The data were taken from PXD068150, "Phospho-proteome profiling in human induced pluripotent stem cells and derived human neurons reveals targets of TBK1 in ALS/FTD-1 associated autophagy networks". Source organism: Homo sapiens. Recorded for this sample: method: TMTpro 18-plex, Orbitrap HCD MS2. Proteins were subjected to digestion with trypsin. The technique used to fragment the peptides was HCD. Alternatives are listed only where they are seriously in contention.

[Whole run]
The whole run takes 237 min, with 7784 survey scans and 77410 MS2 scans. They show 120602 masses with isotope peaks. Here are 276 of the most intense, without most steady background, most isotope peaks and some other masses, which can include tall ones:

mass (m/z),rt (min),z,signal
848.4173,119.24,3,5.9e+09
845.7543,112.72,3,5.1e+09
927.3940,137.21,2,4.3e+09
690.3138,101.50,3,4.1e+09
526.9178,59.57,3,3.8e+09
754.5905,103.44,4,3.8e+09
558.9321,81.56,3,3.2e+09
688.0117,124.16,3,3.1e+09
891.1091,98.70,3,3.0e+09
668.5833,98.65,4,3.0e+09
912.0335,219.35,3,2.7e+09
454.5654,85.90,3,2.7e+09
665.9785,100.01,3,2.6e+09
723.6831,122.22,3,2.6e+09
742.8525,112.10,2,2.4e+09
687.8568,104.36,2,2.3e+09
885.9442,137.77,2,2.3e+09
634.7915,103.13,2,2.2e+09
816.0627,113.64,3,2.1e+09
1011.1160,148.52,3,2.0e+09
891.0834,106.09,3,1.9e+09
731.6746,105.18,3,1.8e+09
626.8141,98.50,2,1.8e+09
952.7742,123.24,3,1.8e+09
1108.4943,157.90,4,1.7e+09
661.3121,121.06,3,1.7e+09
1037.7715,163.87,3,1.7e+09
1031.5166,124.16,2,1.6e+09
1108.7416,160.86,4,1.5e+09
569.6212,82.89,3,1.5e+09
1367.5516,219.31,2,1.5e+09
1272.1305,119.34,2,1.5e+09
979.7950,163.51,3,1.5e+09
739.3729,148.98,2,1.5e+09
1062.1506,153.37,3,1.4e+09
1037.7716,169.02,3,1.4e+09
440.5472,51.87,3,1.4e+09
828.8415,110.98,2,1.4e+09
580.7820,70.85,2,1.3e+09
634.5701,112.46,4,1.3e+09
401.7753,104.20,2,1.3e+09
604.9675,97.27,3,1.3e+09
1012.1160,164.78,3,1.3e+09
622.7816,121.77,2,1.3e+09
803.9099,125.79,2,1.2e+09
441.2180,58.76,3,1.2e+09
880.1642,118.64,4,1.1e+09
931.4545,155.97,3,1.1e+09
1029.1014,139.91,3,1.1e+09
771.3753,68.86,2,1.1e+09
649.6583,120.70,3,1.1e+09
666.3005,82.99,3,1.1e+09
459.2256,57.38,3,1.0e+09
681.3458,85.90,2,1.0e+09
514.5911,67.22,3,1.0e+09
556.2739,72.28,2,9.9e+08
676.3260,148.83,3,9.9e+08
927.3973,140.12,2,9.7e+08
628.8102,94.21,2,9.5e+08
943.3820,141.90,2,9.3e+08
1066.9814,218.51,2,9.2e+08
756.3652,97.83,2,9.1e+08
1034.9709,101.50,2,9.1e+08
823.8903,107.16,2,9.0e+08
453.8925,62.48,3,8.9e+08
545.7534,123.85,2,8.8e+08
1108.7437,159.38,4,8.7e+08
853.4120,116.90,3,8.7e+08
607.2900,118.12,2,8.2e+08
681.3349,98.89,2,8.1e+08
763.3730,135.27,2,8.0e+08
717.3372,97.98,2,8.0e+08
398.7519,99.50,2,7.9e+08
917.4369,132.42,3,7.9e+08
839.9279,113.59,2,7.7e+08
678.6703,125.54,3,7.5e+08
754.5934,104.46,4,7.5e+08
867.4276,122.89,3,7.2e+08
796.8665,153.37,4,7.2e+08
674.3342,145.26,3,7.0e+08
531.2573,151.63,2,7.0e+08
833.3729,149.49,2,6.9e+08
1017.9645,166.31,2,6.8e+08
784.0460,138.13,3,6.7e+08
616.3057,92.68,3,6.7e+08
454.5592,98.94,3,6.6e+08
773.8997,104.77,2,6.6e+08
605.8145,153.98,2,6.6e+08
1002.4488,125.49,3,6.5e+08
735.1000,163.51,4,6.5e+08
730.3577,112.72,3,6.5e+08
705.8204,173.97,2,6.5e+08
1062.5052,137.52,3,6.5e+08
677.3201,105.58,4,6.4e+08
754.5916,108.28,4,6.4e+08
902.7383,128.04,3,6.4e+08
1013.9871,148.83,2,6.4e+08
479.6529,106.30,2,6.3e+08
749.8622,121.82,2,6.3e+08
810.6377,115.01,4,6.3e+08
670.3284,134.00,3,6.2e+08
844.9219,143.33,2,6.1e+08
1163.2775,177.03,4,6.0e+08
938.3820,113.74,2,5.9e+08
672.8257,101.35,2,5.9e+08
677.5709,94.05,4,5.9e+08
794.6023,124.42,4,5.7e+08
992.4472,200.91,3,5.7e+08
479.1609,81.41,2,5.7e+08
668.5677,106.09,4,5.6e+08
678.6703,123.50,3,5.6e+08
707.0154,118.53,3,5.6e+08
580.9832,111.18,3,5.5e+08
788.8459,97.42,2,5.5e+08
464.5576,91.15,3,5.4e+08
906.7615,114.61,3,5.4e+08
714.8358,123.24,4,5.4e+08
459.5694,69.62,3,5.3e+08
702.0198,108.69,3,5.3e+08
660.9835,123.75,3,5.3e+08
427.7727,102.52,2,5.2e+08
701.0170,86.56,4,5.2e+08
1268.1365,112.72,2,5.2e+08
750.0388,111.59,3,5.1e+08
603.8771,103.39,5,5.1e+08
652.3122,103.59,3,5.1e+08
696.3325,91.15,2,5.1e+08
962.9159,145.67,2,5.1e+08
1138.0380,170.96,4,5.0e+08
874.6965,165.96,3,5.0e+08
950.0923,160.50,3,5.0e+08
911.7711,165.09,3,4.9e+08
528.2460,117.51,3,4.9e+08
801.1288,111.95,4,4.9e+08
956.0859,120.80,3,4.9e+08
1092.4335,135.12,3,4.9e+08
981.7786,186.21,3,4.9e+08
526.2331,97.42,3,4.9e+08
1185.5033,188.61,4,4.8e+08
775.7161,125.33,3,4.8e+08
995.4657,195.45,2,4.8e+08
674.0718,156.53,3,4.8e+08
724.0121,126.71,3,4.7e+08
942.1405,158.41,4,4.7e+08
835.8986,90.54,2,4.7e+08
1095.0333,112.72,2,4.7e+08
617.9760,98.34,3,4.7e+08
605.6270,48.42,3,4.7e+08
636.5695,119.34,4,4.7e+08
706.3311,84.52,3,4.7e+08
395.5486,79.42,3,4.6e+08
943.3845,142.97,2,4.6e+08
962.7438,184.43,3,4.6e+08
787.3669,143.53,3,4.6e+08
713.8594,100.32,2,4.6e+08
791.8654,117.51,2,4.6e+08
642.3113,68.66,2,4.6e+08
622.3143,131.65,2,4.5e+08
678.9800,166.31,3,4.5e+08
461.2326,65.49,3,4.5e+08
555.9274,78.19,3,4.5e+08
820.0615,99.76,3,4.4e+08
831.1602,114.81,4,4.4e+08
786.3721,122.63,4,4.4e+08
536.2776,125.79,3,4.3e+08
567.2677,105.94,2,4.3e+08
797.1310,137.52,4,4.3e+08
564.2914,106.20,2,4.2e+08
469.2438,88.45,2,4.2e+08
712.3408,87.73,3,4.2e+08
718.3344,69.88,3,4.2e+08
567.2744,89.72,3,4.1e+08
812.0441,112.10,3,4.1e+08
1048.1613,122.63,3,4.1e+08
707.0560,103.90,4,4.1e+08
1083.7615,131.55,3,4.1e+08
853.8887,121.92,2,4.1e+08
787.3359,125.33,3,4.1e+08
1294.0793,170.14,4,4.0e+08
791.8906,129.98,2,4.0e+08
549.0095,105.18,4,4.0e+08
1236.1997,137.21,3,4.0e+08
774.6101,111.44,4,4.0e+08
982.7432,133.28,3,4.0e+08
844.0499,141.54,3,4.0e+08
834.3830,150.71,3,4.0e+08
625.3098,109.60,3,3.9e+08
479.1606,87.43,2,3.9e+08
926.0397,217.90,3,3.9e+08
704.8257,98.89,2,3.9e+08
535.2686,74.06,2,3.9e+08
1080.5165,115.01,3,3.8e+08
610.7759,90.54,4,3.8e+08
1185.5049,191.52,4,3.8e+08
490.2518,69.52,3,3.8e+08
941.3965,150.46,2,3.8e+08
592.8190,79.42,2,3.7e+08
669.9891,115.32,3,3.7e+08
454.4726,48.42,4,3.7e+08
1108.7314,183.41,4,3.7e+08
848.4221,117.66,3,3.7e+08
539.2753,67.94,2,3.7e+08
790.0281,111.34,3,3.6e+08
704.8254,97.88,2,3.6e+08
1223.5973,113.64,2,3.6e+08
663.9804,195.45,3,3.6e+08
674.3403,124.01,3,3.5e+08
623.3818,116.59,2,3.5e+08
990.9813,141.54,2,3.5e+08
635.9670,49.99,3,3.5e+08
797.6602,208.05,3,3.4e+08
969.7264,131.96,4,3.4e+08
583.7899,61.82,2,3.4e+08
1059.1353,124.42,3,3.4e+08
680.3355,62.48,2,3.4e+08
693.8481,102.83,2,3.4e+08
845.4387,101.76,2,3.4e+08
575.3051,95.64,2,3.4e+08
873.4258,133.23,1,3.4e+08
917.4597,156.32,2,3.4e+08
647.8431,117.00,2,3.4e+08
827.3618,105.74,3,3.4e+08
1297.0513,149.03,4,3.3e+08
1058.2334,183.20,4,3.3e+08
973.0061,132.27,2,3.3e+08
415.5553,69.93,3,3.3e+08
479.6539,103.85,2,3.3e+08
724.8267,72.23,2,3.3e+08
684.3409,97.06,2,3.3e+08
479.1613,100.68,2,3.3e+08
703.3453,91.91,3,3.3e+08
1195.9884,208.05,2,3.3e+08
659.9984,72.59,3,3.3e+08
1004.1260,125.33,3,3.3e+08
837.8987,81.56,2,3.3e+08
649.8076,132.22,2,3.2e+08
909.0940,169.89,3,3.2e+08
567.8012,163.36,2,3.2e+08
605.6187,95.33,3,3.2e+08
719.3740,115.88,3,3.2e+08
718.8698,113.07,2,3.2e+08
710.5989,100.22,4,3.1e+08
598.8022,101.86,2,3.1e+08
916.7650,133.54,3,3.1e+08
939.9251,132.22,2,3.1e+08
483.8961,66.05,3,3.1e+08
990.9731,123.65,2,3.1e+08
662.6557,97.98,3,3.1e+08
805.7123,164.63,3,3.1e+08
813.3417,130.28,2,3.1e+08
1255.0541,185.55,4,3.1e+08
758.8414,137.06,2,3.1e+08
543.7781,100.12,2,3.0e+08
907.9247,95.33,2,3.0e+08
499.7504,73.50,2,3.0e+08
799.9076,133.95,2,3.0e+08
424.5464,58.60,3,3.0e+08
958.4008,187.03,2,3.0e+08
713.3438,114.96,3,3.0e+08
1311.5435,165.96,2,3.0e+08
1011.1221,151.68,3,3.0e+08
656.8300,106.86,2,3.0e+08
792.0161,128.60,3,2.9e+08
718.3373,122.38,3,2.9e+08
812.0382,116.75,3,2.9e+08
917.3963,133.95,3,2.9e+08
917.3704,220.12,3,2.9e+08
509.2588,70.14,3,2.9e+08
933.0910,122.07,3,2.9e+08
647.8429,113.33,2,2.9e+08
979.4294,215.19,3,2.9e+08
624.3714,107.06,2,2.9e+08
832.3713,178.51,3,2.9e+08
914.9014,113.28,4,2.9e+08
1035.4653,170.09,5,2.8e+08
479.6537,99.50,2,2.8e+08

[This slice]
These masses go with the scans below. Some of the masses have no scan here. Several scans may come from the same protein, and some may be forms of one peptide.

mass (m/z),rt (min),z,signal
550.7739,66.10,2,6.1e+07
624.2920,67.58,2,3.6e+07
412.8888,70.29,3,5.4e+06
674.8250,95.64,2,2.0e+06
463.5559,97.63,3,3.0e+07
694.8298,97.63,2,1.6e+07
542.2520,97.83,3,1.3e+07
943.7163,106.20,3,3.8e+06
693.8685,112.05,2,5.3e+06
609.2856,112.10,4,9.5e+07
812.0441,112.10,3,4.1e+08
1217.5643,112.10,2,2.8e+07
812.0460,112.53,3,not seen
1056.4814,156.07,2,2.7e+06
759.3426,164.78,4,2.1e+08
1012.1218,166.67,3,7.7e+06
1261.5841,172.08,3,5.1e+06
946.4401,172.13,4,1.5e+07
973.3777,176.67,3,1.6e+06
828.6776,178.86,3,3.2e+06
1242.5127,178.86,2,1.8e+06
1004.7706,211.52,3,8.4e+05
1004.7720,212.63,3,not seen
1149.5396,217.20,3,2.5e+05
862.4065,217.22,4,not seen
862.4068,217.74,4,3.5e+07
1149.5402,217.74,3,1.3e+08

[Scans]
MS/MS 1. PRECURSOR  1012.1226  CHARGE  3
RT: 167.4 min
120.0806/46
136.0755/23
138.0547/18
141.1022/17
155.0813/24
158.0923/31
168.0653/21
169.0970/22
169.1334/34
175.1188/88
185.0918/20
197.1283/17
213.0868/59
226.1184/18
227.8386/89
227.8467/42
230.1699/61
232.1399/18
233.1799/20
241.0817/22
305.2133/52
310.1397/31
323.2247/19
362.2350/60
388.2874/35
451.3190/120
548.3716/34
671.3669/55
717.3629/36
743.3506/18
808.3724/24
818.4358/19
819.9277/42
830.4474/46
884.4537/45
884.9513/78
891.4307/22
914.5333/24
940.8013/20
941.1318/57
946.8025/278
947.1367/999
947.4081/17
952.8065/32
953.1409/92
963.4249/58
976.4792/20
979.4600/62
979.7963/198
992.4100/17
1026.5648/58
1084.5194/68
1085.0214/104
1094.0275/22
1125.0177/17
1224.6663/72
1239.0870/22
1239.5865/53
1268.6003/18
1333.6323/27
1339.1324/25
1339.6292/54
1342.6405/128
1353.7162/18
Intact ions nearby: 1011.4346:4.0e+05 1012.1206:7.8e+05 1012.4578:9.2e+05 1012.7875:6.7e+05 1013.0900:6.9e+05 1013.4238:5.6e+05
Annotation: y1 +R 175.12, y2 +G 232.14, y9 717.36, y10 +L 830.45, y12 +PV 1026.56, y14 +PT 1224.67, y15 +E 1353.72, y17(2+) +ER 819.93, y18(2+) +E 884.45, b1 +(tmtpro)-G 362.24, b4 +PPD 671.37, b5 +F 818.44, y1-17 158.09, y20-98(2+) 976.48, precursor-98(3+) 979.46, imm. F 120.08, whole tag 305.21, y18(2+) 13C 884.95, precursor-98(3+) 13C 979.80
Peptide: (tmtpro)-GPPDFS(ph)S(ph)DEEREPTPVLGSGAAAAGR
ID confidence: 0.99
Alternative assignments: none found
From: Lamina-associated polypeptide 2, isoforms beta/gamma (TMPO, P42167)

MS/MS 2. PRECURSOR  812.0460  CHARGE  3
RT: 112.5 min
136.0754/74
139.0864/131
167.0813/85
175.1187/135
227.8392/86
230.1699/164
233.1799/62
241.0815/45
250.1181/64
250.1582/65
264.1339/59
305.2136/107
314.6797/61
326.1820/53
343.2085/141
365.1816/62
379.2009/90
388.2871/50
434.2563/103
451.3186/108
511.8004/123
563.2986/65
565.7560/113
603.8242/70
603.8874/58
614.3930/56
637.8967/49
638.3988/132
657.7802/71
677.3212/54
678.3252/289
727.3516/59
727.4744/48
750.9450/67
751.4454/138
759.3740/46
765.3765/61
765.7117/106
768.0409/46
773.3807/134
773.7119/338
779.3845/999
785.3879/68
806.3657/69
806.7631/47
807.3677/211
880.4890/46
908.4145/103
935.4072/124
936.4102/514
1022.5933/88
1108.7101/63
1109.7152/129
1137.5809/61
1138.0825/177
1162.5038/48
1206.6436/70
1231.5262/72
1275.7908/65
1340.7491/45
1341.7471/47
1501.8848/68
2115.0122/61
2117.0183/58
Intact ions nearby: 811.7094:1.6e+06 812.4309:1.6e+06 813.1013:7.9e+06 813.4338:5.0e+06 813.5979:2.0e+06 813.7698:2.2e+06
Annotation: y1 +R 175.12, y3 +PA 343.21, y4(2+) +R 250.16, y5(2+) +E 314.68, y6(2+) +E 379.20, y9(2+) +EED 565.76, b6 1022.59, b6(2+) 511.80, y3-17 326.18, y11-98(2+) 657.78, b3-17 614.39, b4-17 727.47, b8-98 1206.64, b8-98(2+) 603.82, precursor-98(3+) 779.38, precursor-17(3+) 806.37, imm. Y 136.08, whole tag 305.21
Peptide: (tmtpro)-RGLLYDS(ph)DEEDEERPAR
ID confidence: 0.90
Alternative assignments: none found
From: DNA replication licensing factor MCM2 (MCM2, P49736)

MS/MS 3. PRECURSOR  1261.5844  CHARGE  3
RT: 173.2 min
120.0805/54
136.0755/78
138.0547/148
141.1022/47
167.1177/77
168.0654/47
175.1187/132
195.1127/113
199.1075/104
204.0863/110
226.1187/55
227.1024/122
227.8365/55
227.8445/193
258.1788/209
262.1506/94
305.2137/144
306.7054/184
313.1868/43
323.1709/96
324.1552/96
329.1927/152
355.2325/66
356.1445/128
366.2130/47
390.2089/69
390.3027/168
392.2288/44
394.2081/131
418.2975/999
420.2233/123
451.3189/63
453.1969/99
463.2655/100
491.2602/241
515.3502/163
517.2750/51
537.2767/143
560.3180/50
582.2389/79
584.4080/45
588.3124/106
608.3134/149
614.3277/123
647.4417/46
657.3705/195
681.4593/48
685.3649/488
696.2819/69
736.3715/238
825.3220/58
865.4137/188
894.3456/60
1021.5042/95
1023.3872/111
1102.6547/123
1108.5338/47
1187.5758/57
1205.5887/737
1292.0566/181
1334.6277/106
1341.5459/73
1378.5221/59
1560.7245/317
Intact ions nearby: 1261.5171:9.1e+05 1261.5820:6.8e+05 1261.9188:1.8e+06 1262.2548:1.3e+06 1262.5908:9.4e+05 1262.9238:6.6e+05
Annotation: y1 +R 175.12, y2 +S 262.15, y3 +Q 390.21, y4 +F 537.28, y5 +A 608.31, y7 +GA 736.37, y8 +E 865.41, y10 +GV 1021.50, y11 +S 1108.53, y12 +P 1205.59, y13 +E 1334.63, y15 +PE 1560.72, b1 +(tmtpro)-L 418.30, b2 +P 515.35, b8 1102.65, y12-18 1187.58, y24-98(2+) 1292.06, a1 390.30, a3 584.41, int(PP-28) 167.12, int(PP) 195.11, int(PE-28) 199.11, int(PQ) 226.12, int(PE) 227.10, int(PPQ) 323.17, int(PPE) 324.16, int(PEE) 356.14, int(PPQA) 394.21, int(PPPQ) 420.22, int(PPEE) 453.20, int(PPPQA) 491.26, int(PPPPQ) 517.28, int(PPEEE) 582.24, int(PPPPQA) 588.31, int(PPPPPQ) 614.33, int(PPEEEN) 696.28, imm. F 120.08, whole tag 305.21
Peptide: (tmtpro)-LPPPPPQAPPEEENES(ph)EPEEPSGVEGAAFQSR
ID confidence: 0.90
Alternative assignments: none found
From: Lysine-specific histone demethylase 1A (KDM1A, O60341)

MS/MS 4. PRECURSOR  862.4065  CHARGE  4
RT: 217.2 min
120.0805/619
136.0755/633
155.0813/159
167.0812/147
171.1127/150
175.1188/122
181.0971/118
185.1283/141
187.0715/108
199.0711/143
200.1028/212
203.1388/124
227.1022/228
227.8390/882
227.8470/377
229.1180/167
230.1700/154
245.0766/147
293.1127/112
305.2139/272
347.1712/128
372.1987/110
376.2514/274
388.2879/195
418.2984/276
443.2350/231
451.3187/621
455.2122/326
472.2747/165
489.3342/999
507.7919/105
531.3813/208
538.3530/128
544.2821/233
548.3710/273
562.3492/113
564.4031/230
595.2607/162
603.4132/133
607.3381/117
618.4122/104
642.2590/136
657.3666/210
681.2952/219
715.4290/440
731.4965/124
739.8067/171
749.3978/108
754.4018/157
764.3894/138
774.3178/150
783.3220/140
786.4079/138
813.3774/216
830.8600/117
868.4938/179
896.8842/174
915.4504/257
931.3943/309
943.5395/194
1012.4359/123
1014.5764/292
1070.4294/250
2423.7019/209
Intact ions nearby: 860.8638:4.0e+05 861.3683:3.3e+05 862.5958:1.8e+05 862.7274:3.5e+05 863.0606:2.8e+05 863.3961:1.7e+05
Annotation: y1 +R 175.12, y5 642.26, b1 +(tmtpro)-A 376.25, b2 +I 489.33, b4 +PE 715.43, b6 +LD 943.54, b7 +A 1014.58, y3-98 372.20, y4-98 443.24, y5-98 544.28, y6-98 657.37, y7-98 786.41, y8-98 915.45, int(PELD) 455.21, imm. Y 136.08, whole tag 305.21
Peptide: (tmtpro)-AIPELDAYEAEGLALDDEDVEELTAS(ph)QR
ID confidence: 0.90
Alternative assignments: none found
From: DNA replication licensing factor MCM2 (MCM2, P49736)

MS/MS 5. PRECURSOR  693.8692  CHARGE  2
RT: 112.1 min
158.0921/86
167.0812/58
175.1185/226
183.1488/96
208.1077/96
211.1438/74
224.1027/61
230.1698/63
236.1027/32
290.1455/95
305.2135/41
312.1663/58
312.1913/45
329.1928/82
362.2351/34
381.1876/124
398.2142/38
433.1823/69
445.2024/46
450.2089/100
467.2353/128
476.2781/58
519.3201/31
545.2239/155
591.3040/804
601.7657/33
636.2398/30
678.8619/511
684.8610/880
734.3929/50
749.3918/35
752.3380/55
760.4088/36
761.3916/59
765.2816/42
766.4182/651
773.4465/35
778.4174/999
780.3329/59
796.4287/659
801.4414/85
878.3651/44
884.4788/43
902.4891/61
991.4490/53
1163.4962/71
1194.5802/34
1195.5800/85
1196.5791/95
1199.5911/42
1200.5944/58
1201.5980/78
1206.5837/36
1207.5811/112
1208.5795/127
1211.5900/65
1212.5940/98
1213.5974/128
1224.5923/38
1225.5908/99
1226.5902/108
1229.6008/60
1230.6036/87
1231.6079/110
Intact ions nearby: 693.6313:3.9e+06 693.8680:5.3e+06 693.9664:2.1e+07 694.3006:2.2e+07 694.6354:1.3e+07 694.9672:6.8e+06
Annotation: y1 +R 175.12, y3 +PG 329.19, y4 +S(-h2o) 398.21, y8 796.43, b1 +(tmtpro)-G 362.24, b2 +N 476.28, b3 +D 591.30, b5 +PL 801.44, b6 +T 902.49, y1-17 158.09, y3-17 312.17, y4-17 381.19, y5-18 467.24, y8-18 778.42, b6-18 884.48, b10-17 1195.58, a5 773.45, precursor-18(2+) 684.86, int(S(-h2o)P) 167.08, int(PL-28) 183.15, int(PL) 211.14, int(S(-h2o)PG) 224.10, int(PLT) 312.19, whole tag 305.21, b10-17 13C 1196.58
Peptide: (tmtpro)-GNDPLTSS(-h2o)PGR
ID confidence: 0.85
Alternative assignments: other (0.15)
From: DNA replication licensing factor MCM2 (MCM2, P49736)

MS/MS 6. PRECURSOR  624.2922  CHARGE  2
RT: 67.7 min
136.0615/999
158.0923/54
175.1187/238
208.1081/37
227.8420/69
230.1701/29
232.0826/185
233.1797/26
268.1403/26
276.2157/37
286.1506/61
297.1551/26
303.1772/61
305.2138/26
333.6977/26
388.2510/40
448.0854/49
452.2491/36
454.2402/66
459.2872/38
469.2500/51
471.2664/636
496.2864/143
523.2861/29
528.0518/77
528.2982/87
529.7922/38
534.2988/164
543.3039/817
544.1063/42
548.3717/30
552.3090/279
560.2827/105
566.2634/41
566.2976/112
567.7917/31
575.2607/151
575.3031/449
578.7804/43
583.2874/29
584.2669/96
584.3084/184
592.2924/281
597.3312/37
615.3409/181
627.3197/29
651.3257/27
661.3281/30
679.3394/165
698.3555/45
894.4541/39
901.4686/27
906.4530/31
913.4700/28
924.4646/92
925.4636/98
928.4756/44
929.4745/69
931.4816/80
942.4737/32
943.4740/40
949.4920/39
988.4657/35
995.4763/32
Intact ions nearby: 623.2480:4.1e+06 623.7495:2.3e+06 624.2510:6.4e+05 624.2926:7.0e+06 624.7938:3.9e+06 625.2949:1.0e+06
Annotation: y1 +R 175.12, y2 +Q 303.18, y4 +PA 471.27, b1 +(tmtpro)-M(ox) 452.25, b2 +A 523.29, y1-17 158.09, y2-17 286.15, y4-17 454.24, y6-98 627.32, y7-98 698.36, b2-64 459.29, b4-98 679.34, precursor-98(2+) 575.30, precursor-64(2+) 592.29, int(PAQ) 297.16, whole tag 305.21
Peptide: (tmtpro)-M(ox)ASS(ph)PAQR
ID confidence: 0.90
Alternative assignments: (tmtpro)-M(ox)AS(ph)SPAQR (0.05)
Same sequence; the site is what is uncertain.
From: DNA replication licensing factor MCM2 (MCM2, P49736)

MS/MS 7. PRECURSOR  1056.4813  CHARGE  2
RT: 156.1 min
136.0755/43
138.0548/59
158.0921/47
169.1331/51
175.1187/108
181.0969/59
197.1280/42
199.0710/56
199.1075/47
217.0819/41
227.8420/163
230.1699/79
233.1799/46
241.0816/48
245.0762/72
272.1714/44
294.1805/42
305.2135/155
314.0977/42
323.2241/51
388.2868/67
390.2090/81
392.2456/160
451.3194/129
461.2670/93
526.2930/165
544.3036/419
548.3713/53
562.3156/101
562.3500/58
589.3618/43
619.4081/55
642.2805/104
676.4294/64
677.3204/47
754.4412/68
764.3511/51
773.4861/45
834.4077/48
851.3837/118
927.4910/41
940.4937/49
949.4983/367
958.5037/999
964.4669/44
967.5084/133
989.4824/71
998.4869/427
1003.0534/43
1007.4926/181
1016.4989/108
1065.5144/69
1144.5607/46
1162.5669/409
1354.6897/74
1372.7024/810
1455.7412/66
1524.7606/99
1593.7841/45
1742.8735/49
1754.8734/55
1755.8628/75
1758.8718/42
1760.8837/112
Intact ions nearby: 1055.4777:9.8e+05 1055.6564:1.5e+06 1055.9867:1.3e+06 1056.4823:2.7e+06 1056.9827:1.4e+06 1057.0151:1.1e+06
Annotation: y1 +R 175.12, y3 +NT 390.21, y6 +SAE 677.32, y7 +S 764.35, y8 +S 851.38, y9 +I 964.47, y10 +T 1065.51, y11 +P 1162.57, y13 +PL 1372.70, b1 +(tmtpro)-S 392.25, y1-17 158.09, y11-18 1144.56, y13-18 1354.69, y14-98 1455.74, b2-98 461.27, b3-98 642.28, precursor-98(2+) 1007.49, whole tag 305.21
Peptide: (tmtpro)-SS(ph)T(ph)PLPTISSSAENTR
ID confidence: 0.98
Alternative assignments: none found
From: Lamina-associated polypeptide 2, isoforms beta/gamma (TMPO, P42167)

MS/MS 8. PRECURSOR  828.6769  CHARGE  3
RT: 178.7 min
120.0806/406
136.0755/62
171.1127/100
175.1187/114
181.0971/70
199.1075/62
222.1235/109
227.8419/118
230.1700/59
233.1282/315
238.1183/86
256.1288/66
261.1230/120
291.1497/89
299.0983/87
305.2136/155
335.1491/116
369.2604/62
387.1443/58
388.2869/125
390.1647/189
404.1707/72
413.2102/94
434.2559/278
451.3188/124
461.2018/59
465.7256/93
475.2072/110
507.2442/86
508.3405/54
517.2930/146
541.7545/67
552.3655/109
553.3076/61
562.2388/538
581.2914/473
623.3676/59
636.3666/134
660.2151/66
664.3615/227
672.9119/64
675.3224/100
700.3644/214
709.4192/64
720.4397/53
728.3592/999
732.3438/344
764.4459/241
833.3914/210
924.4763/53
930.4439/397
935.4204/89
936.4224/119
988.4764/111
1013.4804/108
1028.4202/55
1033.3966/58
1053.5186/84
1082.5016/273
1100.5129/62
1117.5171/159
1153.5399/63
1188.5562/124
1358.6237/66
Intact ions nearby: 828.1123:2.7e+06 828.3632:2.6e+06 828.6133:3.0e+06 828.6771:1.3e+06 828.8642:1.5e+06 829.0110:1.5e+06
Annotation: y1 +R 175.12, y2 +C(cam) 335.15, y5 +SAS(ph) 660.22, y9 1028.42, b1 +(tmtpro)-E 434.26, b2 +M(ox) 581.29, b3 +F 728.36, b5 +PY 988.48, b6 +E 1117.52, b7 +A 1188.56, y3-98 404.17, y4-98 475.21, y5-98 562.24, y6-98 675.32, y7-98 732.34, y8-98 833.39, y9-98 930.44, y9-98(2+) 465.73, b2-64 517.29, b3-64 664.36, b5-64 924.48, b6-64 1053.52, b9-98 1358.62, a3 700.36, int(GI) 171.11, int(PT-18) 181.10, int(PT) 199.11, int(PY-28) 233.13, int(PTG-18) 238.12, int(PTG) 256.13, int(PY) 261.12, int(PYE) 390.16, int(PYEA) 461.20, imm. F 120.08, imm. Y 136.08, whole tag 305.21
Peptide: (tmtpro)-EM(ox)FPYEAST(ph)PTGISAS(ph)C(cam)R
ID confidence: 0.75
Alternative assignments: (tmtpro)-EM(ox)FPYEAS(ph)TPTGISAS(ph)C(cam)R (0.25)
Same sequence; the site is what is uncertain.
From: Lamina-associated polypeptide 2, isoforms beta/gamma (TMPO, P42167)

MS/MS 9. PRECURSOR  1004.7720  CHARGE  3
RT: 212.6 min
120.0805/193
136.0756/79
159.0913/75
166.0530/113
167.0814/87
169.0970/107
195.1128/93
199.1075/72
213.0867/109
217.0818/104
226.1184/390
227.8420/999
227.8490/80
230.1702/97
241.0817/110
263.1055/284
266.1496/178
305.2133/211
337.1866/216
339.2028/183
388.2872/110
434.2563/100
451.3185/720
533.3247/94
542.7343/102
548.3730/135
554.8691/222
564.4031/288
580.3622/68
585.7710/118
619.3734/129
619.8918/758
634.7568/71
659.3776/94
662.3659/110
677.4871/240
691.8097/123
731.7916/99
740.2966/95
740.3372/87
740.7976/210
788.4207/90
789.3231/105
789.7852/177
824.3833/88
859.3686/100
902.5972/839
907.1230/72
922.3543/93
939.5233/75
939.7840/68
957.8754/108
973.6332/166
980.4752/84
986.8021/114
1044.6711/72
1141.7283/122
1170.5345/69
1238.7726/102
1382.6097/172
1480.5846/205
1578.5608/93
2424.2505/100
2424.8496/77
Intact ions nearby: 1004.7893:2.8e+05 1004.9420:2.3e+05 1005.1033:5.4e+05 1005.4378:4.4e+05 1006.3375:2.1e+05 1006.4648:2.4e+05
Annotation: y1 +K(tmtpro) 451.32, y2 +I 564.40, y3 +L 677.49, y5 +PQ 902.60, y6 +A 973.63, y7 +A 1044.67, y8 +P 1141.73, y9 +P 1238.77, y9(2+) 619.89, b3-98 659.38, b4-98 788.42, b6-98(2+) 542.73, int(PPA) 266.15, int(PPAA) 337.19, int(PQL) 339.20, whole tag 305.21
Peptide: (tmtpro)-RES(ph)ES(ph)ES(ph)DET(ph)PPAAPQLIK(tmtpro)
ID confidence: 0.70
Alternative assignments: other (0.30)
From: H/ACA ribonucleoprotein complex subunit DKC1 (DKC1, O60832), if the peptide is right

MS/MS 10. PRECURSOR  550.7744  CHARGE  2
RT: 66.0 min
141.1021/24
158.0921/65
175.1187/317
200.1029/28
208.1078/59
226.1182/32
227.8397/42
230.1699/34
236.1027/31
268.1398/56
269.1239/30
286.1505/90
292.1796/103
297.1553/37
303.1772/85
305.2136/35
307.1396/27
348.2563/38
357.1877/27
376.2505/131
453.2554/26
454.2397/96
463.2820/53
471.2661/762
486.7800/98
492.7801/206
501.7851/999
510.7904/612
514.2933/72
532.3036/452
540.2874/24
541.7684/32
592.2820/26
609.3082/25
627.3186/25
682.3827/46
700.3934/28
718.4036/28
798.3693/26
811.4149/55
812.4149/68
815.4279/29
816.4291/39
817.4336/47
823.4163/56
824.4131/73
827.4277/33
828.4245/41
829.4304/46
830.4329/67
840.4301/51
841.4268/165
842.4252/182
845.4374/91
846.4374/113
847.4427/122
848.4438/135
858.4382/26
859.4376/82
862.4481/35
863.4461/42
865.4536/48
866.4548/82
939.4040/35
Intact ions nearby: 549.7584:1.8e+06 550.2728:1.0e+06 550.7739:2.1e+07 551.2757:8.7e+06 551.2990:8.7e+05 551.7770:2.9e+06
Relative to scan 6, the neutral mass is about 147.04 Da lighter. Shared peaks include scan 6's y1, y2 and y4. Moved by the same mass: scan 6's b2 to 376.25 (b1 here).
Annotation: y1 +R 175.12, y2 +Q 303.18, y4 +PA 471.27, b1 +(tmtpro)-A 376.25, b2 +S 463.28, b5 +S(ph)PA 798.37, y1-17 158.09, y2-17 286.15, y3-17 357.19, y4-18 453.26, y4-17 454.24, y5-98 540.29, y6-98 627.32, b3-98 532.30, b5-98 700.39, a1 348.26, precursor-98(2+) 501.79, precursor-18(2+) 541.77, int(AQ) 200.10, int(PAQ) 297.16, whole tag 305.21
Peptide: (tmtpro)-ASS(ph)PAQR
ID confidence: 0.98
Alternative assignments: none found
From: DNA replication licensing factor MCM2 (MCM2, P49736)

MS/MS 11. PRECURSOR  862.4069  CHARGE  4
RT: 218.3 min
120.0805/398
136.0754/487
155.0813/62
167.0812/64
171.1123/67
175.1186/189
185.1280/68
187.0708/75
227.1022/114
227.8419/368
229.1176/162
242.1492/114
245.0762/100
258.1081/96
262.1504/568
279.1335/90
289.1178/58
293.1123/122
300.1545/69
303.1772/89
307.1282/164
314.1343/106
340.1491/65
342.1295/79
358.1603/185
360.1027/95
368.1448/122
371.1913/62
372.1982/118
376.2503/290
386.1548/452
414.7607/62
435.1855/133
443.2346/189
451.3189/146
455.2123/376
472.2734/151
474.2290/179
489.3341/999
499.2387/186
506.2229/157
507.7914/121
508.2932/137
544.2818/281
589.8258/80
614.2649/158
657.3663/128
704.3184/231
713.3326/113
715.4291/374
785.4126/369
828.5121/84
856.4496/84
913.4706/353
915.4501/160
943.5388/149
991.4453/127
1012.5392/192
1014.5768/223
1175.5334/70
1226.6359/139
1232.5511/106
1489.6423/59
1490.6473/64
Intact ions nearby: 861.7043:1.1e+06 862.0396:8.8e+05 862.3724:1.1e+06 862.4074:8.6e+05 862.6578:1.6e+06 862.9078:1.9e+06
Same precursor as scan 4. Shared peaks include scan 4's b1, b2, b4, b6, b7 and y1.
Annotation: y1 +R 175.12, y2 +Q 303.18, y10(2+) 614.26, b1 +(tmtpro)-A 376.25, b2 +I 489.33, b4 +PE 715.43, b5 +L 828.51, b6 +D 943.54, b7 +A 1014.58, y3-98 372.20, y4-98 443.23, y5-98 544.28, y6-98 657.37, y8-98 915.45, int(GLA) 242.15, int(AEG) 258.11, int(LDA) 300.15, int(ELD-18) 340.15, int(ELD) 358.16, int(DDE) 360.10, int(AEGL) 371.19, int(AYEA) 435.19, int(PELD) 455.21, imm. Y 136.08
Peptide: (tmtpro)-AIPELDAYEAEGLALDDEDVEELTAS(ph)QR
ID confidence: 0.98
Alternative assignments: none found
From: DNA replication licensing factor MCM2 (MCM2, P49736)

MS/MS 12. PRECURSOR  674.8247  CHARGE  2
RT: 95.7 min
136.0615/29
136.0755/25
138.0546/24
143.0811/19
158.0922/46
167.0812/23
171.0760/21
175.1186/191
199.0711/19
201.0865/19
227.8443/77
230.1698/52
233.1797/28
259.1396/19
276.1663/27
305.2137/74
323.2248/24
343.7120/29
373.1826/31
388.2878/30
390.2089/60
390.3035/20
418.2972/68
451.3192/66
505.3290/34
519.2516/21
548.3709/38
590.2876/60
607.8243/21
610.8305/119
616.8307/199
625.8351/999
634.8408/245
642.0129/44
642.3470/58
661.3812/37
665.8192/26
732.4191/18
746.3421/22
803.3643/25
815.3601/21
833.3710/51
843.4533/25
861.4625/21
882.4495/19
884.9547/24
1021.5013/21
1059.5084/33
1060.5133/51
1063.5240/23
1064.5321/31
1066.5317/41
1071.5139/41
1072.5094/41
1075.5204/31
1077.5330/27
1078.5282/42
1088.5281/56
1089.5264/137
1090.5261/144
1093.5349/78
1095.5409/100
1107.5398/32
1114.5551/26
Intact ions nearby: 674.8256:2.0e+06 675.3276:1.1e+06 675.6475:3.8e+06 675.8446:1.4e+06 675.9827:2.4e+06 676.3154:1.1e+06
Annotation: y1 +R 175.12, y2 +T 276.17, y3 +N 390.21, y4 +E 519.25, y5 +A 590.29, b1 +(tmtpro)-I 418.30, b2 +S 505.33, y1-17 158.09, y2-17 259.14, y3-17 373.18, y7-98 746.34, y8-98 833.37, b4-98 661.38, b5-98 732.42, b6-98 861.46, a1 390.30, precursor-98(2+) 625.84, precursor-18(2+) 665.82, int(AE) 201.09, whole tag 305.21
Peptide: (tmtpro)-ISS(ph)SAENTR
ID confidence: 0.50
Alternative assignments: (tmtpro)-ISSS(ph)AENTR (0.45)
Same sequence; the site is what is uncertain.
From: Lamina-associated polypeptide 2, isoforms beta/gamma (TMPO, P42167)

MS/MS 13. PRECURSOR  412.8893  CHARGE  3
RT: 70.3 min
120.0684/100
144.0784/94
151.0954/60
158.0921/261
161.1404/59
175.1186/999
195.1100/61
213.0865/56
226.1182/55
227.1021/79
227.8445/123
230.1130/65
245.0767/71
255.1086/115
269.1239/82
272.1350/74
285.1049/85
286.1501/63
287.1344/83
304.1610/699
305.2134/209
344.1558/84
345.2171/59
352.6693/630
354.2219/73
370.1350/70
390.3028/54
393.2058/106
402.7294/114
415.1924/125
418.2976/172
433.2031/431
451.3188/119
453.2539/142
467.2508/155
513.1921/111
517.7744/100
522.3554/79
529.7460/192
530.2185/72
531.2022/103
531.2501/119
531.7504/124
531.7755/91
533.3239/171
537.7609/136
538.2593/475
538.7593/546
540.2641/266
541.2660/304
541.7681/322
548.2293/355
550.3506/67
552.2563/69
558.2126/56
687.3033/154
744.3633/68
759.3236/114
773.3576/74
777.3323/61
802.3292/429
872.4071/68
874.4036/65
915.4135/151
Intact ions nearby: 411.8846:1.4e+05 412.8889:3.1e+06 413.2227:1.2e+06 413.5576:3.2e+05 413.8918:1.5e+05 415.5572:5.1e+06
Annotation: y1 +R 175.12, y2 +E 304.16, y3 +E 433.20, y4 +D 548.23, y5(2+) +R 352.67, b1 +(tmtpro)-L 418.30, b2 +D 533.32, b3(2+) +R 345.22, b4(2+) +D 402.73, b5(2+) +E 467.25, b6(2+) +E 531.78, y1-17 158.09, y2-18 286.15, y2-17 287.13, y3-18 415.19, y4-18 530.22, y4-17 531.20, y5-17 687.30, y5-17(2+) 344.16, y6-17 802.33, a1 390.30, int(DE) 245.08, int(DR) 272.14, whole tag 305.21
Peptide: (tmtpro)-LDRDEER
ID confidence: 0.99
Alternative assignments: none found
From: Ubiquitin carboxyl-terminal hydrolase 8 (USP8, P40818)

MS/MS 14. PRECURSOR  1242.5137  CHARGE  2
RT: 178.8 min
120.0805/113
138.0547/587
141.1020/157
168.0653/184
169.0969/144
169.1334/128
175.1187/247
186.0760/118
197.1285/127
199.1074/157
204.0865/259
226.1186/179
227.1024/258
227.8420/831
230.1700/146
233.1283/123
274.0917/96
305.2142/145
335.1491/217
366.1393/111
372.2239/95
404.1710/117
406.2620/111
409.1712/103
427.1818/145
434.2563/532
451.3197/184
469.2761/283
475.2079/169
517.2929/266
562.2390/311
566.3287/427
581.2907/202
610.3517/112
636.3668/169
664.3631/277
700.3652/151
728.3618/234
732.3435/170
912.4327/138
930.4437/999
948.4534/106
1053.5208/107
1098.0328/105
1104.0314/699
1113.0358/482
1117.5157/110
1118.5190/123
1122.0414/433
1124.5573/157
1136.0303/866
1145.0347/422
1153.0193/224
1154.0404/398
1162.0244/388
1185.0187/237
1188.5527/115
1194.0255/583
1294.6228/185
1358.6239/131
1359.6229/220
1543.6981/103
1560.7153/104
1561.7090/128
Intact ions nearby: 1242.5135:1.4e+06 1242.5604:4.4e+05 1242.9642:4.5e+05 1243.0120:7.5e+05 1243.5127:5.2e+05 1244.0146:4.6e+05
Annotation: y1 +R 175.12, y2 +C(cam) 335.15, b1 +(tmtpro)-E 434.26, b2 +M(ox) 581.29, b3 +F 728.36, b6 +PYE 1117.52, b7 +A 1188.55, y3-98 404.17, y4-98 475.21, y5-98 562.24, y7-98 732.34, y9-98 930.44, b2-64 517.29, b3-64 664.36, b6-64 1053.52, b7-64 1124.56, b9-98 1358.62, a1 406.26, a3 700.37, imm. F 120.08, whole tag 305.21, b6 13C 1118.52
Peptide: (tmtpro)-EM(ox)FPYEAST(ph)PTGISAS(ph)C(cam)R
ID confidence: 0.55
Alternative assignments: (tmtpro)-EM(ox)FPYEAS(ph)TPTGISAS(ph)C(cam)R (0.40)
Same sequence; the site is what is uncertain.
From: Lamina-associated polypeptide 2, isoforms beta/gamma (TMPO, P42167)

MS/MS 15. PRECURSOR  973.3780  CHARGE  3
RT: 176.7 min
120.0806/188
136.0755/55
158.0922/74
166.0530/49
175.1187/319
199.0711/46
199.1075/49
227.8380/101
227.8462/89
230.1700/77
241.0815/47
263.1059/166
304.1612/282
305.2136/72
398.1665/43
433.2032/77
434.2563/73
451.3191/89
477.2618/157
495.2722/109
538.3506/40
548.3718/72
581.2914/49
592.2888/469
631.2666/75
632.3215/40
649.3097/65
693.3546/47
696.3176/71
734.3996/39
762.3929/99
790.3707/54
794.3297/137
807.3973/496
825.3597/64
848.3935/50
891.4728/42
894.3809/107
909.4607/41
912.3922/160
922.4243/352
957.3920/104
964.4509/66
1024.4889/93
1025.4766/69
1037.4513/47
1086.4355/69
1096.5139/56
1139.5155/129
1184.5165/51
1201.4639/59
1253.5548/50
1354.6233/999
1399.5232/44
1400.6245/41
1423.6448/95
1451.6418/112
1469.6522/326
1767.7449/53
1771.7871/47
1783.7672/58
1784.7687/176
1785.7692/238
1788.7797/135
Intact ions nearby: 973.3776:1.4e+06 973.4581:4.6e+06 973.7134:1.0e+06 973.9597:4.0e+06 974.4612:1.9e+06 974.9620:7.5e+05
Annotation: y1 +R 175.12, y2 +E 304.16, y3 +E 433.20, b1 +(tmtpro)-E 434.26, b2 +M(ox) 581.29, b3 +D 696.32, b4 +E 825.36, b5 +S 912.39, b6 +L 1025.48, b7 +A 1096.51, y1-17 158.09, y5-98 631.27, y6-98 794.33, y7-98 957.39, y8-98 1086.44, y9-98 1201.46, b3-64 632.32, b5-64 848.39, b5-18 894.38, imm. Y 136.08, whole tag 305.21
Peptide: (tmtpro)-EM(ox)DESLANLS(ph)EDEYYS(ph)EEER
ID confidence: 0.99
Alternative assignments: none found
From: Lysine-specific histone demethylase 1A (KDM1A, O60341)

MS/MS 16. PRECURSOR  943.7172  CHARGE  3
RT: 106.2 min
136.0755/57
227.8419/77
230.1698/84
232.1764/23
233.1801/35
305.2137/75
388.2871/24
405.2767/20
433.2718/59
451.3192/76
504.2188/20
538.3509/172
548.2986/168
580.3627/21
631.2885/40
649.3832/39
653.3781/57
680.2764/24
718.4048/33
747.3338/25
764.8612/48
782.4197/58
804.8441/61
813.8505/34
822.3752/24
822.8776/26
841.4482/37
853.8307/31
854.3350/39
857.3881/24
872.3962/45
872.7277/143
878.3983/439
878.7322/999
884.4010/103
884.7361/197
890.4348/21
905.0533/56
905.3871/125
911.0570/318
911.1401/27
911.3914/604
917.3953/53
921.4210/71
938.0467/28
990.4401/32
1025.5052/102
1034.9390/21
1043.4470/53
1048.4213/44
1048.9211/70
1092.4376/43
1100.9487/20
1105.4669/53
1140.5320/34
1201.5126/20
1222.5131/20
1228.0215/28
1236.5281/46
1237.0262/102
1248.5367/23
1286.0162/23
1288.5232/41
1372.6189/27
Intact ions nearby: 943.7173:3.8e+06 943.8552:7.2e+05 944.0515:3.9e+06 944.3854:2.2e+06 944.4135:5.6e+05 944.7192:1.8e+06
Annotation: y1 +K(tmtpro) 451.32, y2 +S 538.35, y3 +D 653.38, y4 +E 782.42, y6 +NE 1025.51, y7 +D 1140.53, y10(2+) +RYS(ph) 813.85, b1 +(tmtpro)-Q 433.27, b2 +N(deam) 548.30, b9(2+) 680.28, y9-98 1372.62, y10-98(2+) 764.86, y10-18(2+) 804.84, y11-98(2+) 822.38, y16-98(2+) 1092.44, b7-98 990.44, b8-98 1105.47, b9-98(2+) 631.29, b12-98(2+) 853.83, a1 405.28, precursor-98(3+) 911.06, precursor-17(3+) 938.05, imm. Y 136.08, whole tag 305.21, y11-98(2+) 13C 822.88, b12-98(2+) 13C 854.34, precursor-98(3+) 13C 911.39
Peptide: (tmtpro)-QN(deam)GS(ph)NDSDRYS(ph)DNEEDSK(tmtpro)
ID confidence: 0.90
Alternative assignments: none found
From: Lamina-associated polypeptide 2, isoforms beta/gamma (TMPO, P42167)

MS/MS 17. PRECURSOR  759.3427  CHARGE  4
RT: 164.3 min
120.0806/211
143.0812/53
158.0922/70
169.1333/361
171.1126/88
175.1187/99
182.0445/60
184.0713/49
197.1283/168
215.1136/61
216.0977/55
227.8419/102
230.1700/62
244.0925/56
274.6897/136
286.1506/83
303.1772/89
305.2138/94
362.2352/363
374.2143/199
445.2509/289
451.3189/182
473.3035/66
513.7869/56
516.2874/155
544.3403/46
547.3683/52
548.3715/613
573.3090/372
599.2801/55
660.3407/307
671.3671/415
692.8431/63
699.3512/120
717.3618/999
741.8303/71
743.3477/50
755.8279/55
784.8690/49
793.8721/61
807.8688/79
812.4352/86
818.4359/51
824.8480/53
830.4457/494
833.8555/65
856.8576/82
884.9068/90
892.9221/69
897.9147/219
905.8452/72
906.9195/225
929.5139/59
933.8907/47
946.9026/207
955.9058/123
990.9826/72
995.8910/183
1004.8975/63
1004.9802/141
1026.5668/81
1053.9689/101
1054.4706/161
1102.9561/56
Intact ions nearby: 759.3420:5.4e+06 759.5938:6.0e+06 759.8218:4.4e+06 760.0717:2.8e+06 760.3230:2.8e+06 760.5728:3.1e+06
The same neutral mass as scan 1, at another charge, but 3 min earlier. Shared peaks include that scan's b1, b4, b5, y1, y9, y10 and y12.
Annotation: y1 +R 175.12, y3 +AG 303.18, y4 +A 374.21, y5 +A 445.25, y6 +A 516.29, y7 +G 573.31, y8 +S 660.34, y9 +G 717.36, y10 +L 830.45, y11 +V 929.51, y12 +P 1026.57, y12(2+) 513.79, b1 +(tmtpro)-G 362.24, b4 +PPD 671.37, b5 +F 818.44, b12(2+) 905.85, b14(2+) +PT 1004.90, b16(2+) +PV 1102.96, y1-17 158.09, y2-17 215.11, y3-17 286.15, y9-18 699.35, y10-18 812.44, b12-98(2+) 856.86, b14-98(2+) 955.91, b14-18(2+) 995.89, b16-98(2+) 1053.97, int(AA) 143.08, int(PV-28) 169.13, int(LG) 171.11, int(PV) 197.13, int(SGA) 216.10, imm. F 120.08, whole tag 305.21, b16-98(2+) 13C 1054.47
Peptide: (tmtpro)-GPPDFS(ph)S(ph)DEEREPTPVLGSGAAAAGR
ID confidence: 0.95
Alternative assignments: none found
From: Lamina-associated polypeptide 2, isoforms beta/gamma (TMPO, P42167)

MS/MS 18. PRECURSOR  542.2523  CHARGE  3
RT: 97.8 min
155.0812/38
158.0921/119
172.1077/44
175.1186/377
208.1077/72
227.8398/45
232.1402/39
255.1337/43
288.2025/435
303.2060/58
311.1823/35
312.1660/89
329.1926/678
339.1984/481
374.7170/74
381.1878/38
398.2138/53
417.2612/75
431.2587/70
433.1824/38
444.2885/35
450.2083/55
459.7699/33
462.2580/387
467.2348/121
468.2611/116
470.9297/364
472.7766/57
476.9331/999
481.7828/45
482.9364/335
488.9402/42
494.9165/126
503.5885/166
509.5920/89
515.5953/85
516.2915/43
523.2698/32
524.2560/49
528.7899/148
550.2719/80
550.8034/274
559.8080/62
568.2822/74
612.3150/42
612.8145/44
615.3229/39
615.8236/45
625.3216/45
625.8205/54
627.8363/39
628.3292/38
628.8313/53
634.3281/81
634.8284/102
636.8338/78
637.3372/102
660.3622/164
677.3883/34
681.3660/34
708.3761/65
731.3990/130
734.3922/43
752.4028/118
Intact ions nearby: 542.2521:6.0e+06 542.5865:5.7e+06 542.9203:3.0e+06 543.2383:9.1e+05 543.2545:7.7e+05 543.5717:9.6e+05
Annotation: y1 +R 175.12, y2 +G 232.14, y3 +P 329.19, b3 +(tmtpro)-RTD 677.39, b3(2+) 339.20, b4(2+) +A 374.72, b5(2+) +L 431.26, b6(2+) +T 481.78, y1-17 158.09, y3-18 311.18, y3-17 312.17, y4-98 398.21, b3-17 660.36, b4-17 731.40, b6-18(2+) 472.78, b7-98(2+) 516.29, precursor-98(3+) 509.59
Peptide: (tmtpro)-RTDALTS(ph)S(ph)PGR
ID confidence: 0.65
Alternative assignments: (tmtpro)-RTDALT(ph)SS(ph)PGR (0.30)
Same sequence; the site is what is uncertain.
From: DNA replication licensing factor MCM2 (MCM2, P49736)

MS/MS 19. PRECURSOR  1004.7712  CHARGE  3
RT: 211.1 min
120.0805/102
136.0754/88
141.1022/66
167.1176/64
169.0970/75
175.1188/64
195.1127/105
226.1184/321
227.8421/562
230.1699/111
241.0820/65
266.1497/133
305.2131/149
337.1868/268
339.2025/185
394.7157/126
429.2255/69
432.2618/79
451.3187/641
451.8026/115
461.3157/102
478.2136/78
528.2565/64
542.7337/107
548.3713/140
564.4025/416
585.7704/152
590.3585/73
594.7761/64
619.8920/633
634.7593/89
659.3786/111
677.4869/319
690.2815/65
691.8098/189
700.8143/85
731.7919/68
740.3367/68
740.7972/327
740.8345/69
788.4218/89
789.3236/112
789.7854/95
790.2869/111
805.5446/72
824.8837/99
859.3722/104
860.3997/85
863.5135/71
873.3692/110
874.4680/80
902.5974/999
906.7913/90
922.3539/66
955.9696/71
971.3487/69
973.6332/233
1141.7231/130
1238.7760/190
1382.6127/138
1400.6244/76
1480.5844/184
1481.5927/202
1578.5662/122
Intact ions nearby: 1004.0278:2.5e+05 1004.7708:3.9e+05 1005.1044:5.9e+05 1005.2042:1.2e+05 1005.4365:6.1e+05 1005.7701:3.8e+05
Annotation: y1 +K(tmtpro) 451.32, y2 +I 564.40, y3 +L 677.49, y4 +Q 805.54, y5 +P 902.60, y5(2+) 451.80, y6 +A 973.63, y8 +PA 1141.72, y9 +P 1238.78, y9(2+) 619.89, b1 +(tmtpro)-R 461.32, b2 +E 590.36, b3-98 659.38, b4-98 788.42, b4-98(2+) 394.72, b5-98(2+) 478.21, b6-98(2+) 542.73, b13-98(2+) 971.35, int(PA-28) 141.10, int(PP-28) 167.12, int(PA) 169.10, int(PP) 195.11, int(PQ) 226.12, int(PPA) 266.15, int(PPAA) 337.19, int(PQL) 339.20, whole tag 305.21
Peptide: (tmtpro)-RES(ph)ES(ph)ES(ph)DET(ph)PPAAPQLIK(tmtpro)
ID confidence: 0.95
Alternative assignments: none found
From: H/ACA ribonucleoprotein complex subunit DKC1 (DKC1, O60832)

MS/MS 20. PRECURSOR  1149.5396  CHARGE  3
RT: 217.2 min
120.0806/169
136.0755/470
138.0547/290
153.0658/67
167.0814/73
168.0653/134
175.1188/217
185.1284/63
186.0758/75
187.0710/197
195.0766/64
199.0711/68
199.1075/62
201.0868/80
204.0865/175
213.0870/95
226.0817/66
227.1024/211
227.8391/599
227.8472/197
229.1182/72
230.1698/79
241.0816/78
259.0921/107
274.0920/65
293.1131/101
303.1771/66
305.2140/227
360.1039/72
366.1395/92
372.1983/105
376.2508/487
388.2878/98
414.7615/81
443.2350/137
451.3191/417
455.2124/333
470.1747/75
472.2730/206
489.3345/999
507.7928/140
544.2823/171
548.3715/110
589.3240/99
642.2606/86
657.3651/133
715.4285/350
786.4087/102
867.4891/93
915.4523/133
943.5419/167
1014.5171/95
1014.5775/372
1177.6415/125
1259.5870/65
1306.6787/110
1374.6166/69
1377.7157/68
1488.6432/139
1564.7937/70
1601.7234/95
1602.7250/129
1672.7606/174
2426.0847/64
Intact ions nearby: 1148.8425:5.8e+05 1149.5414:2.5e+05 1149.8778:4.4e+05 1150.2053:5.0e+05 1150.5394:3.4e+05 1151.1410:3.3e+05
The same neutral mass as scan 4, in a different charge state and at about the same time. Recurring here: that scan's b1, b2, b4, b6, b7, y1 and y5.
Annotation: y1 +R 175.12, y2 +Q 303.18, y3 +S(ph) 470.17, y5 +TA 642.26, b1 +(tmtpro)-A 376.25, b2 +I 489.33, b4 +PE 715.43, b6 +LD 943.54, b7 +A 1014.58, b8 +Y 1177.64, b9 +E 1306.68, b10 +A 1377.72, y3-98 372.20, y4-98 443.24, y5-98 544.28, y6-98 657.37, y7-98 786.41, y8-98 915.45, y9-98 1014.52, y13-98 1488.64, y14-98 1601.72, y15-98 1672.76, int(LA) 185.13, int(DA) 187.07, int(PE-28) 199.11, int(EA) 201.09, int(PE) 227.10, int(LD) 229.12, int(EE-18) 241.08, int(EE) 259.09, int(YE) 293.11, int(DDE) 360.10, int(PELD) 455.21, imm. Y 136.08, whole tag 305.21, y14-98 13C 1602.73
Peptide: (tmtpro)-AIPELDAYEAEGLALDDEDVEELTAS(ph)QR
ID confidence: 0.99
Alternative assignments: none found
From: DNA replication licensing factor MCM2 (MCM2, P49736)

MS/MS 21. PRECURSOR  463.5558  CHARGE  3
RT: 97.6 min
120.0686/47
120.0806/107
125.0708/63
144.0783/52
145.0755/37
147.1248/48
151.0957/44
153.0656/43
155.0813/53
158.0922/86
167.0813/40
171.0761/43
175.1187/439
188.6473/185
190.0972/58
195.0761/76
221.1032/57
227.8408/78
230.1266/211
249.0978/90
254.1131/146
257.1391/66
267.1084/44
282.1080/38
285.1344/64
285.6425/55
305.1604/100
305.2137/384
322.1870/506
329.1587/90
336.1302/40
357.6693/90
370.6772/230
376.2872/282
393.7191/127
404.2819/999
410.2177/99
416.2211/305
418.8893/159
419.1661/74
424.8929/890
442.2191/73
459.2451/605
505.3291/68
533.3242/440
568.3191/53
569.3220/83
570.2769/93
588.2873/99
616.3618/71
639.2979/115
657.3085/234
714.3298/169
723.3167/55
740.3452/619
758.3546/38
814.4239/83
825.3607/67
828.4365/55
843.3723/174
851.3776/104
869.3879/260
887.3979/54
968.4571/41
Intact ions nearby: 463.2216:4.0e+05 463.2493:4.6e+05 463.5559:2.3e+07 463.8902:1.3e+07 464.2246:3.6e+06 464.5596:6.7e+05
Annotation: y1 +R 175.12, y2 +F 322.19, y3 +H 459.25, y3(2+) 230.13, y4 +E 588.29, b1 +(tmtpro)-V 404.28, b2 +E 533.32, y1-17 158.09, y2-17 305.16, y3-17 442.22, y4-18 570.28, y4-18(2+) 285.64, y5-98 657.31, y5-98(2+) 329.16, y6-98 758.35, y7-98 887.40, b3-18 616.36, a1 376.29, a2 505.33, int(EH-18) 249.10, int(HF-28) 257.14, int(EH) 267.11, int(HF) 285.13, imm. F 120.08, whole tag 305.21
Peptide: (tmtpro)-VETS(ph)EHFR
ID confidence: 0.98
Alternative assignments: none found
From: Lamina-associated polypeptide 2, isoforms beta/gamma (TMPO, P42167)

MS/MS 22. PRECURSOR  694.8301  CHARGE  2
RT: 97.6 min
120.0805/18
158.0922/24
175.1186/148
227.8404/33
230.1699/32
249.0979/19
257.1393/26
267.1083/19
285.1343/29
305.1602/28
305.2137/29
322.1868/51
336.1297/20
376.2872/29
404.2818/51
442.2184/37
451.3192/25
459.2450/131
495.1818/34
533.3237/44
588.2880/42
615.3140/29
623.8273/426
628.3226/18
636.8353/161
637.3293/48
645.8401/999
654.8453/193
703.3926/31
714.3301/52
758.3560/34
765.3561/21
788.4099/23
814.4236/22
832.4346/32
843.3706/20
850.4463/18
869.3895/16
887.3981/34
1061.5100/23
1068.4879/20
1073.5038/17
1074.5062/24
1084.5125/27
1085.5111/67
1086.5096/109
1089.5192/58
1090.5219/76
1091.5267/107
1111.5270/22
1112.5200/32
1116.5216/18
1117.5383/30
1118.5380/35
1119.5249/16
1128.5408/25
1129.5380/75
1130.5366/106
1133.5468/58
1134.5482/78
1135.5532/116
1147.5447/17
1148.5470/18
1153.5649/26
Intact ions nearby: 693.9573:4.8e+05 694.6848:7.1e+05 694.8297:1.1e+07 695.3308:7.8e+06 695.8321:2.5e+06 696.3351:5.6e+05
The same neutral mass as scan 21, in a different charge state and at about the same time. A modification may sit on another residue here, which would move the fragments between the two sites. Recurring here: that scan's b1, b2, y1, y2, y3 and y4.
Annotation: y1 +R 175.12, y2 +F 322.19, y3 +H 459.25, y4 +E 588.29, b1 +(tmtpro)-V 404.28, b2 +E 533.32, y1-17 158.09, y2-17 305.16, y3-17 442.22, y6-98 758.36, y7-98 887.40, b4-98 703.39, b5-98 832.43, a1 376.29, precursor-98(2+) 645.84, int(EH-18) 249.10, int(HF-28) 257.14, int(EH) 267.11, int(HF) 285.13, imm. F 120.08, whole tag 305.21
Peptide: (tmtpro)-VET(ph)SEHFR
ID confidence: 0.55
Alternative assignments: (tmtpro)-VETS(ph)EHFR (0.45)
Same sequence; the site is what is uncertain.
From: Lamina-associated polypeptide 2, isoforms beta/gamma (TMPO, P42167)

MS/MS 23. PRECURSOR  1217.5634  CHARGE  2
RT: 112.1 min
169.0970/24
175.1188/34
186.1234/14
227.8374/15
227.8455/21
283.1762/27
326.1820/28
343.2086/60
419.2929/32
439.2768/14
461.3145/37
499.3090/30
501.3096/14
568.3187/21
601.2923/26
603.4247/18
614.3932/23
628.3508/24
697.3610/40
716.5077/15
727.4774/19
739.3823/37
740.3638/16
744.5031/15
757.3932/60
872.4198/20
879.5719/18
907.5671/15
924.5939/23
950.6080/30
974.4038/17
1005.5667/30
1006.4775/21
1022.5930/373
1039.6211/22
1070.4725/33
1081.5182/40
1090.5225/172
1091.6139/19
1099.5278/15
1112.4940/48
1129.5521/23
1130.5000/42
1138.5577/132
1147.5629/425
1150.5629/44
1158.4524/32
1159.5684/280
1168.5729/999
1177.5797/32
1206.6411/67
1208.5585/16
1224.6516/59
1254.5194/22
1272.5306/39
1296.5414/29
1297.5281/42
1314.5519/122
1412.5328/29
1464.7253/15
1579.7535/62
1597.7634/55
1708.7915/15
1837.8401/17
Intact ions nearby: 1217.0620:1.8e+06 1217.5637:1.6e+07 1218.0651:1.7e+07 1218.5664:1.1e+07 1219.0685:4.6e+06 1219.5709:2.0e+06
The same neutral mass as scan 2, at another charge and at about the same time. Shared peaks include scan 2's b6, y1 and y3.
Annotation: y1 +R 175.12, y3 +PA 343.21, y4 +R 499.31, y5 +E 628.35, y6 +E 757.39, y7 +D 872.42, y9 +EE 1130.50, y11 +S(ph)D 1412.53, b1 +(tmtpro)-R 461.31, b4 +GLL 744.50, b5 +Y 907.57, b6 +D 1022.59, y3-17 326.18, y6-18 739.38, y6-17 740.36, y9-18 1112.49, y11-98 1314.55, b2-17 501.31, b3-17 614.39, b4-17 727.48, b6-17 1005.57, b7-98 1091.61, b8-98 1206.64, b10-98 1464.73, b11-98 1579.75, b12-98 1708.79, b13-98 1837.84, b16-98(2+) 1081.52, a3 603.42, a4 716.51, a5 879.57, precursor-98(2+) 1168.57, precursor-18(2+) 1208.56, int(PA) 169.10
Peptide: (tmtpro)-RGLLYDS(ph)DEEDEERPAR
ID confidence: 0.99
Alternative assignments: none found
From: DNA replication licensing factor MCM2 (MCM2, P49736)

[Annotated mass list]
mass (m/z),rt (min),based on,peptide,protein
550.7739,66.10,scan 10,(tmtpro)-ASS(ph)PAQR,MCM2
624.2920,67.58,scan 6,(tmtpro)-M(ox)ASS(ph)PAQR (site uncertain),MCM2
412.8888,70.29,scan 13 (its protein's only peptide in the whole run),(tmtpro)-LDRDEER,USP8 (rests on one peptide)
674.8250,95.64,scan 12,(tmtpro)-ISS(ph)SAENTR (site uncertain),TMPO
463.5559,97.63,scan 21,(tmtpro)-VETS(ph)EHFR,TMPO
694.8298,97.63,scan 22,(tmtpro)-VET(ph)SEHFR (site uncertain),TMPO
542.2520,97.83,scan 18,(tmtpro)-RTDALTS(ph)S(ph)PGR (site uncertain),MCM2
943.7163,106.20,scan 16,(tmtpro)-QN(deam)GS(ph)NDSDRYS(ph)DNEEDSK(tmtpro),TMPO
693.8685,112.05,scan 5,(tmtpro)-GNDPLTSS(-h2o)PGR,MCM2
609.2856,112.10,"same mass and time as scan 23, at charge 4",(tmtpro)-RGLLYDS(ph)DEEDEERPAR,MCM2
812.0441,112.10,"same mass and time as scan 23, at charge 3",(tmtpro)-RGLLYDS(ph)DEEDEERPAR,MCM2
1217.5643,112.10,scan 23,(tmtpro)-RGLLYDS(ph)DEEDEERPAR,MCM2
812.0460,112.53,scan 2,(tmtpro)-RGLLYDS(ph)DEEDEERPAR,MCM2
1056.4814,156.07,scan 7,(tmtpro)-SS(ph)T(ph)PLPTISSSAENTR,TMPO
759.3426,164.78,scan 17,(tmtpro)-GPPDFS(ph)S(ph)DEEREPTPVLGSGAAAAGR,TMPO
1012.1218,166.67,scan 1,(tmtpro)-GPPDFS(ph)S(ph)DEEREPTPVLGSGAAAAGR,TMPO
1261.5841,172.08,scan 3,(tmtpro)-LPPPPPQAPPEEENES(ph)EPEEPSGVEGAAFQSR,KDM1A
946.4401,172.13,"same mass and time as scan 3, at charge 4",(tmtpro)-LPPPPPQAPPEEENES(ph)EPEEPSGVEGAAFQSR,KDM1A
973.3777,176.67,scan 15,(tmtpro)-EM(ox)DESLANLS(ph)EDEYYS(ph)EEER,KDM1A
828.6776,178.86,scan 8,(tmtpro)-EM(ox)FPYEAST(ph)PTGISAS(ph)C(cam)R (site uncertain),TMPO
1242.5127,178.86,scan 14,(tmtpro)-EM(ox)FPYEAST(ph)PTGISAS(ph)C(cam)R (site uncertain),TMPO
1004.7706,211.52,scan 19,(tmtpro)-RES(ph)ES(ph)ES(ph)DET(ph)PPAAPQLIK(tmtpro),DKC1
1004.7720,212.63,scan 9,(tmtpro)-RES(ph)ES(ph)ES(ph)DET(ph)PPAAPQLIK(tmtpro) (uncertain),"DKC1, if the peptide is right"
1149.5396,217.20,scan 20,(tmtpro)-AIPELDAYEAEGLALDDEDVEELTAS(ph)QR,MCM2
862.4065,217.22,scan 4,(tmtpro)-AIPELDAYEAEGLALDDEDVEELTAS(ph)QR,MCM2
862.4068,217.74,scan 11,(tmtpro)-AIPELDAYEAEGLALDDEDVEELTAS(ph)QR,MCM2
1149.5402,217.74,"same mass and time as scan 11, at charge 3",(tmtpro)-AIPELDAYEAEGLALDDEDVEELTAS(ph)QR,MCM2

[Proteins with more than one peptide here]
- Scans 1, 7, 8, 12, 14, 16, 17, 21 and 22: 6 peptides of Lamina-associated polypeptide 2, isoforms beta/gamma (TMPO, P42167). These scans cover residues 61-86, 158-191, 262-269 and 347-364 of its 454 residues.
- Scans 2, 4, 5, 6, 10, 11, 18, 20 and 23: 6 peptides of DNA replication licensing factor MCM2 (MCM2, P49736). These scans cover residues 10-17, 20-30, 34-44, 83-110 and 133-149 of its 904 residues.
- Scans 3 and 15: 2 peptides of Lysine-specific histone demethylase 1A (KDM1A, O60341). These scans cover residues 122-141 and 151-182 of its 852 residues.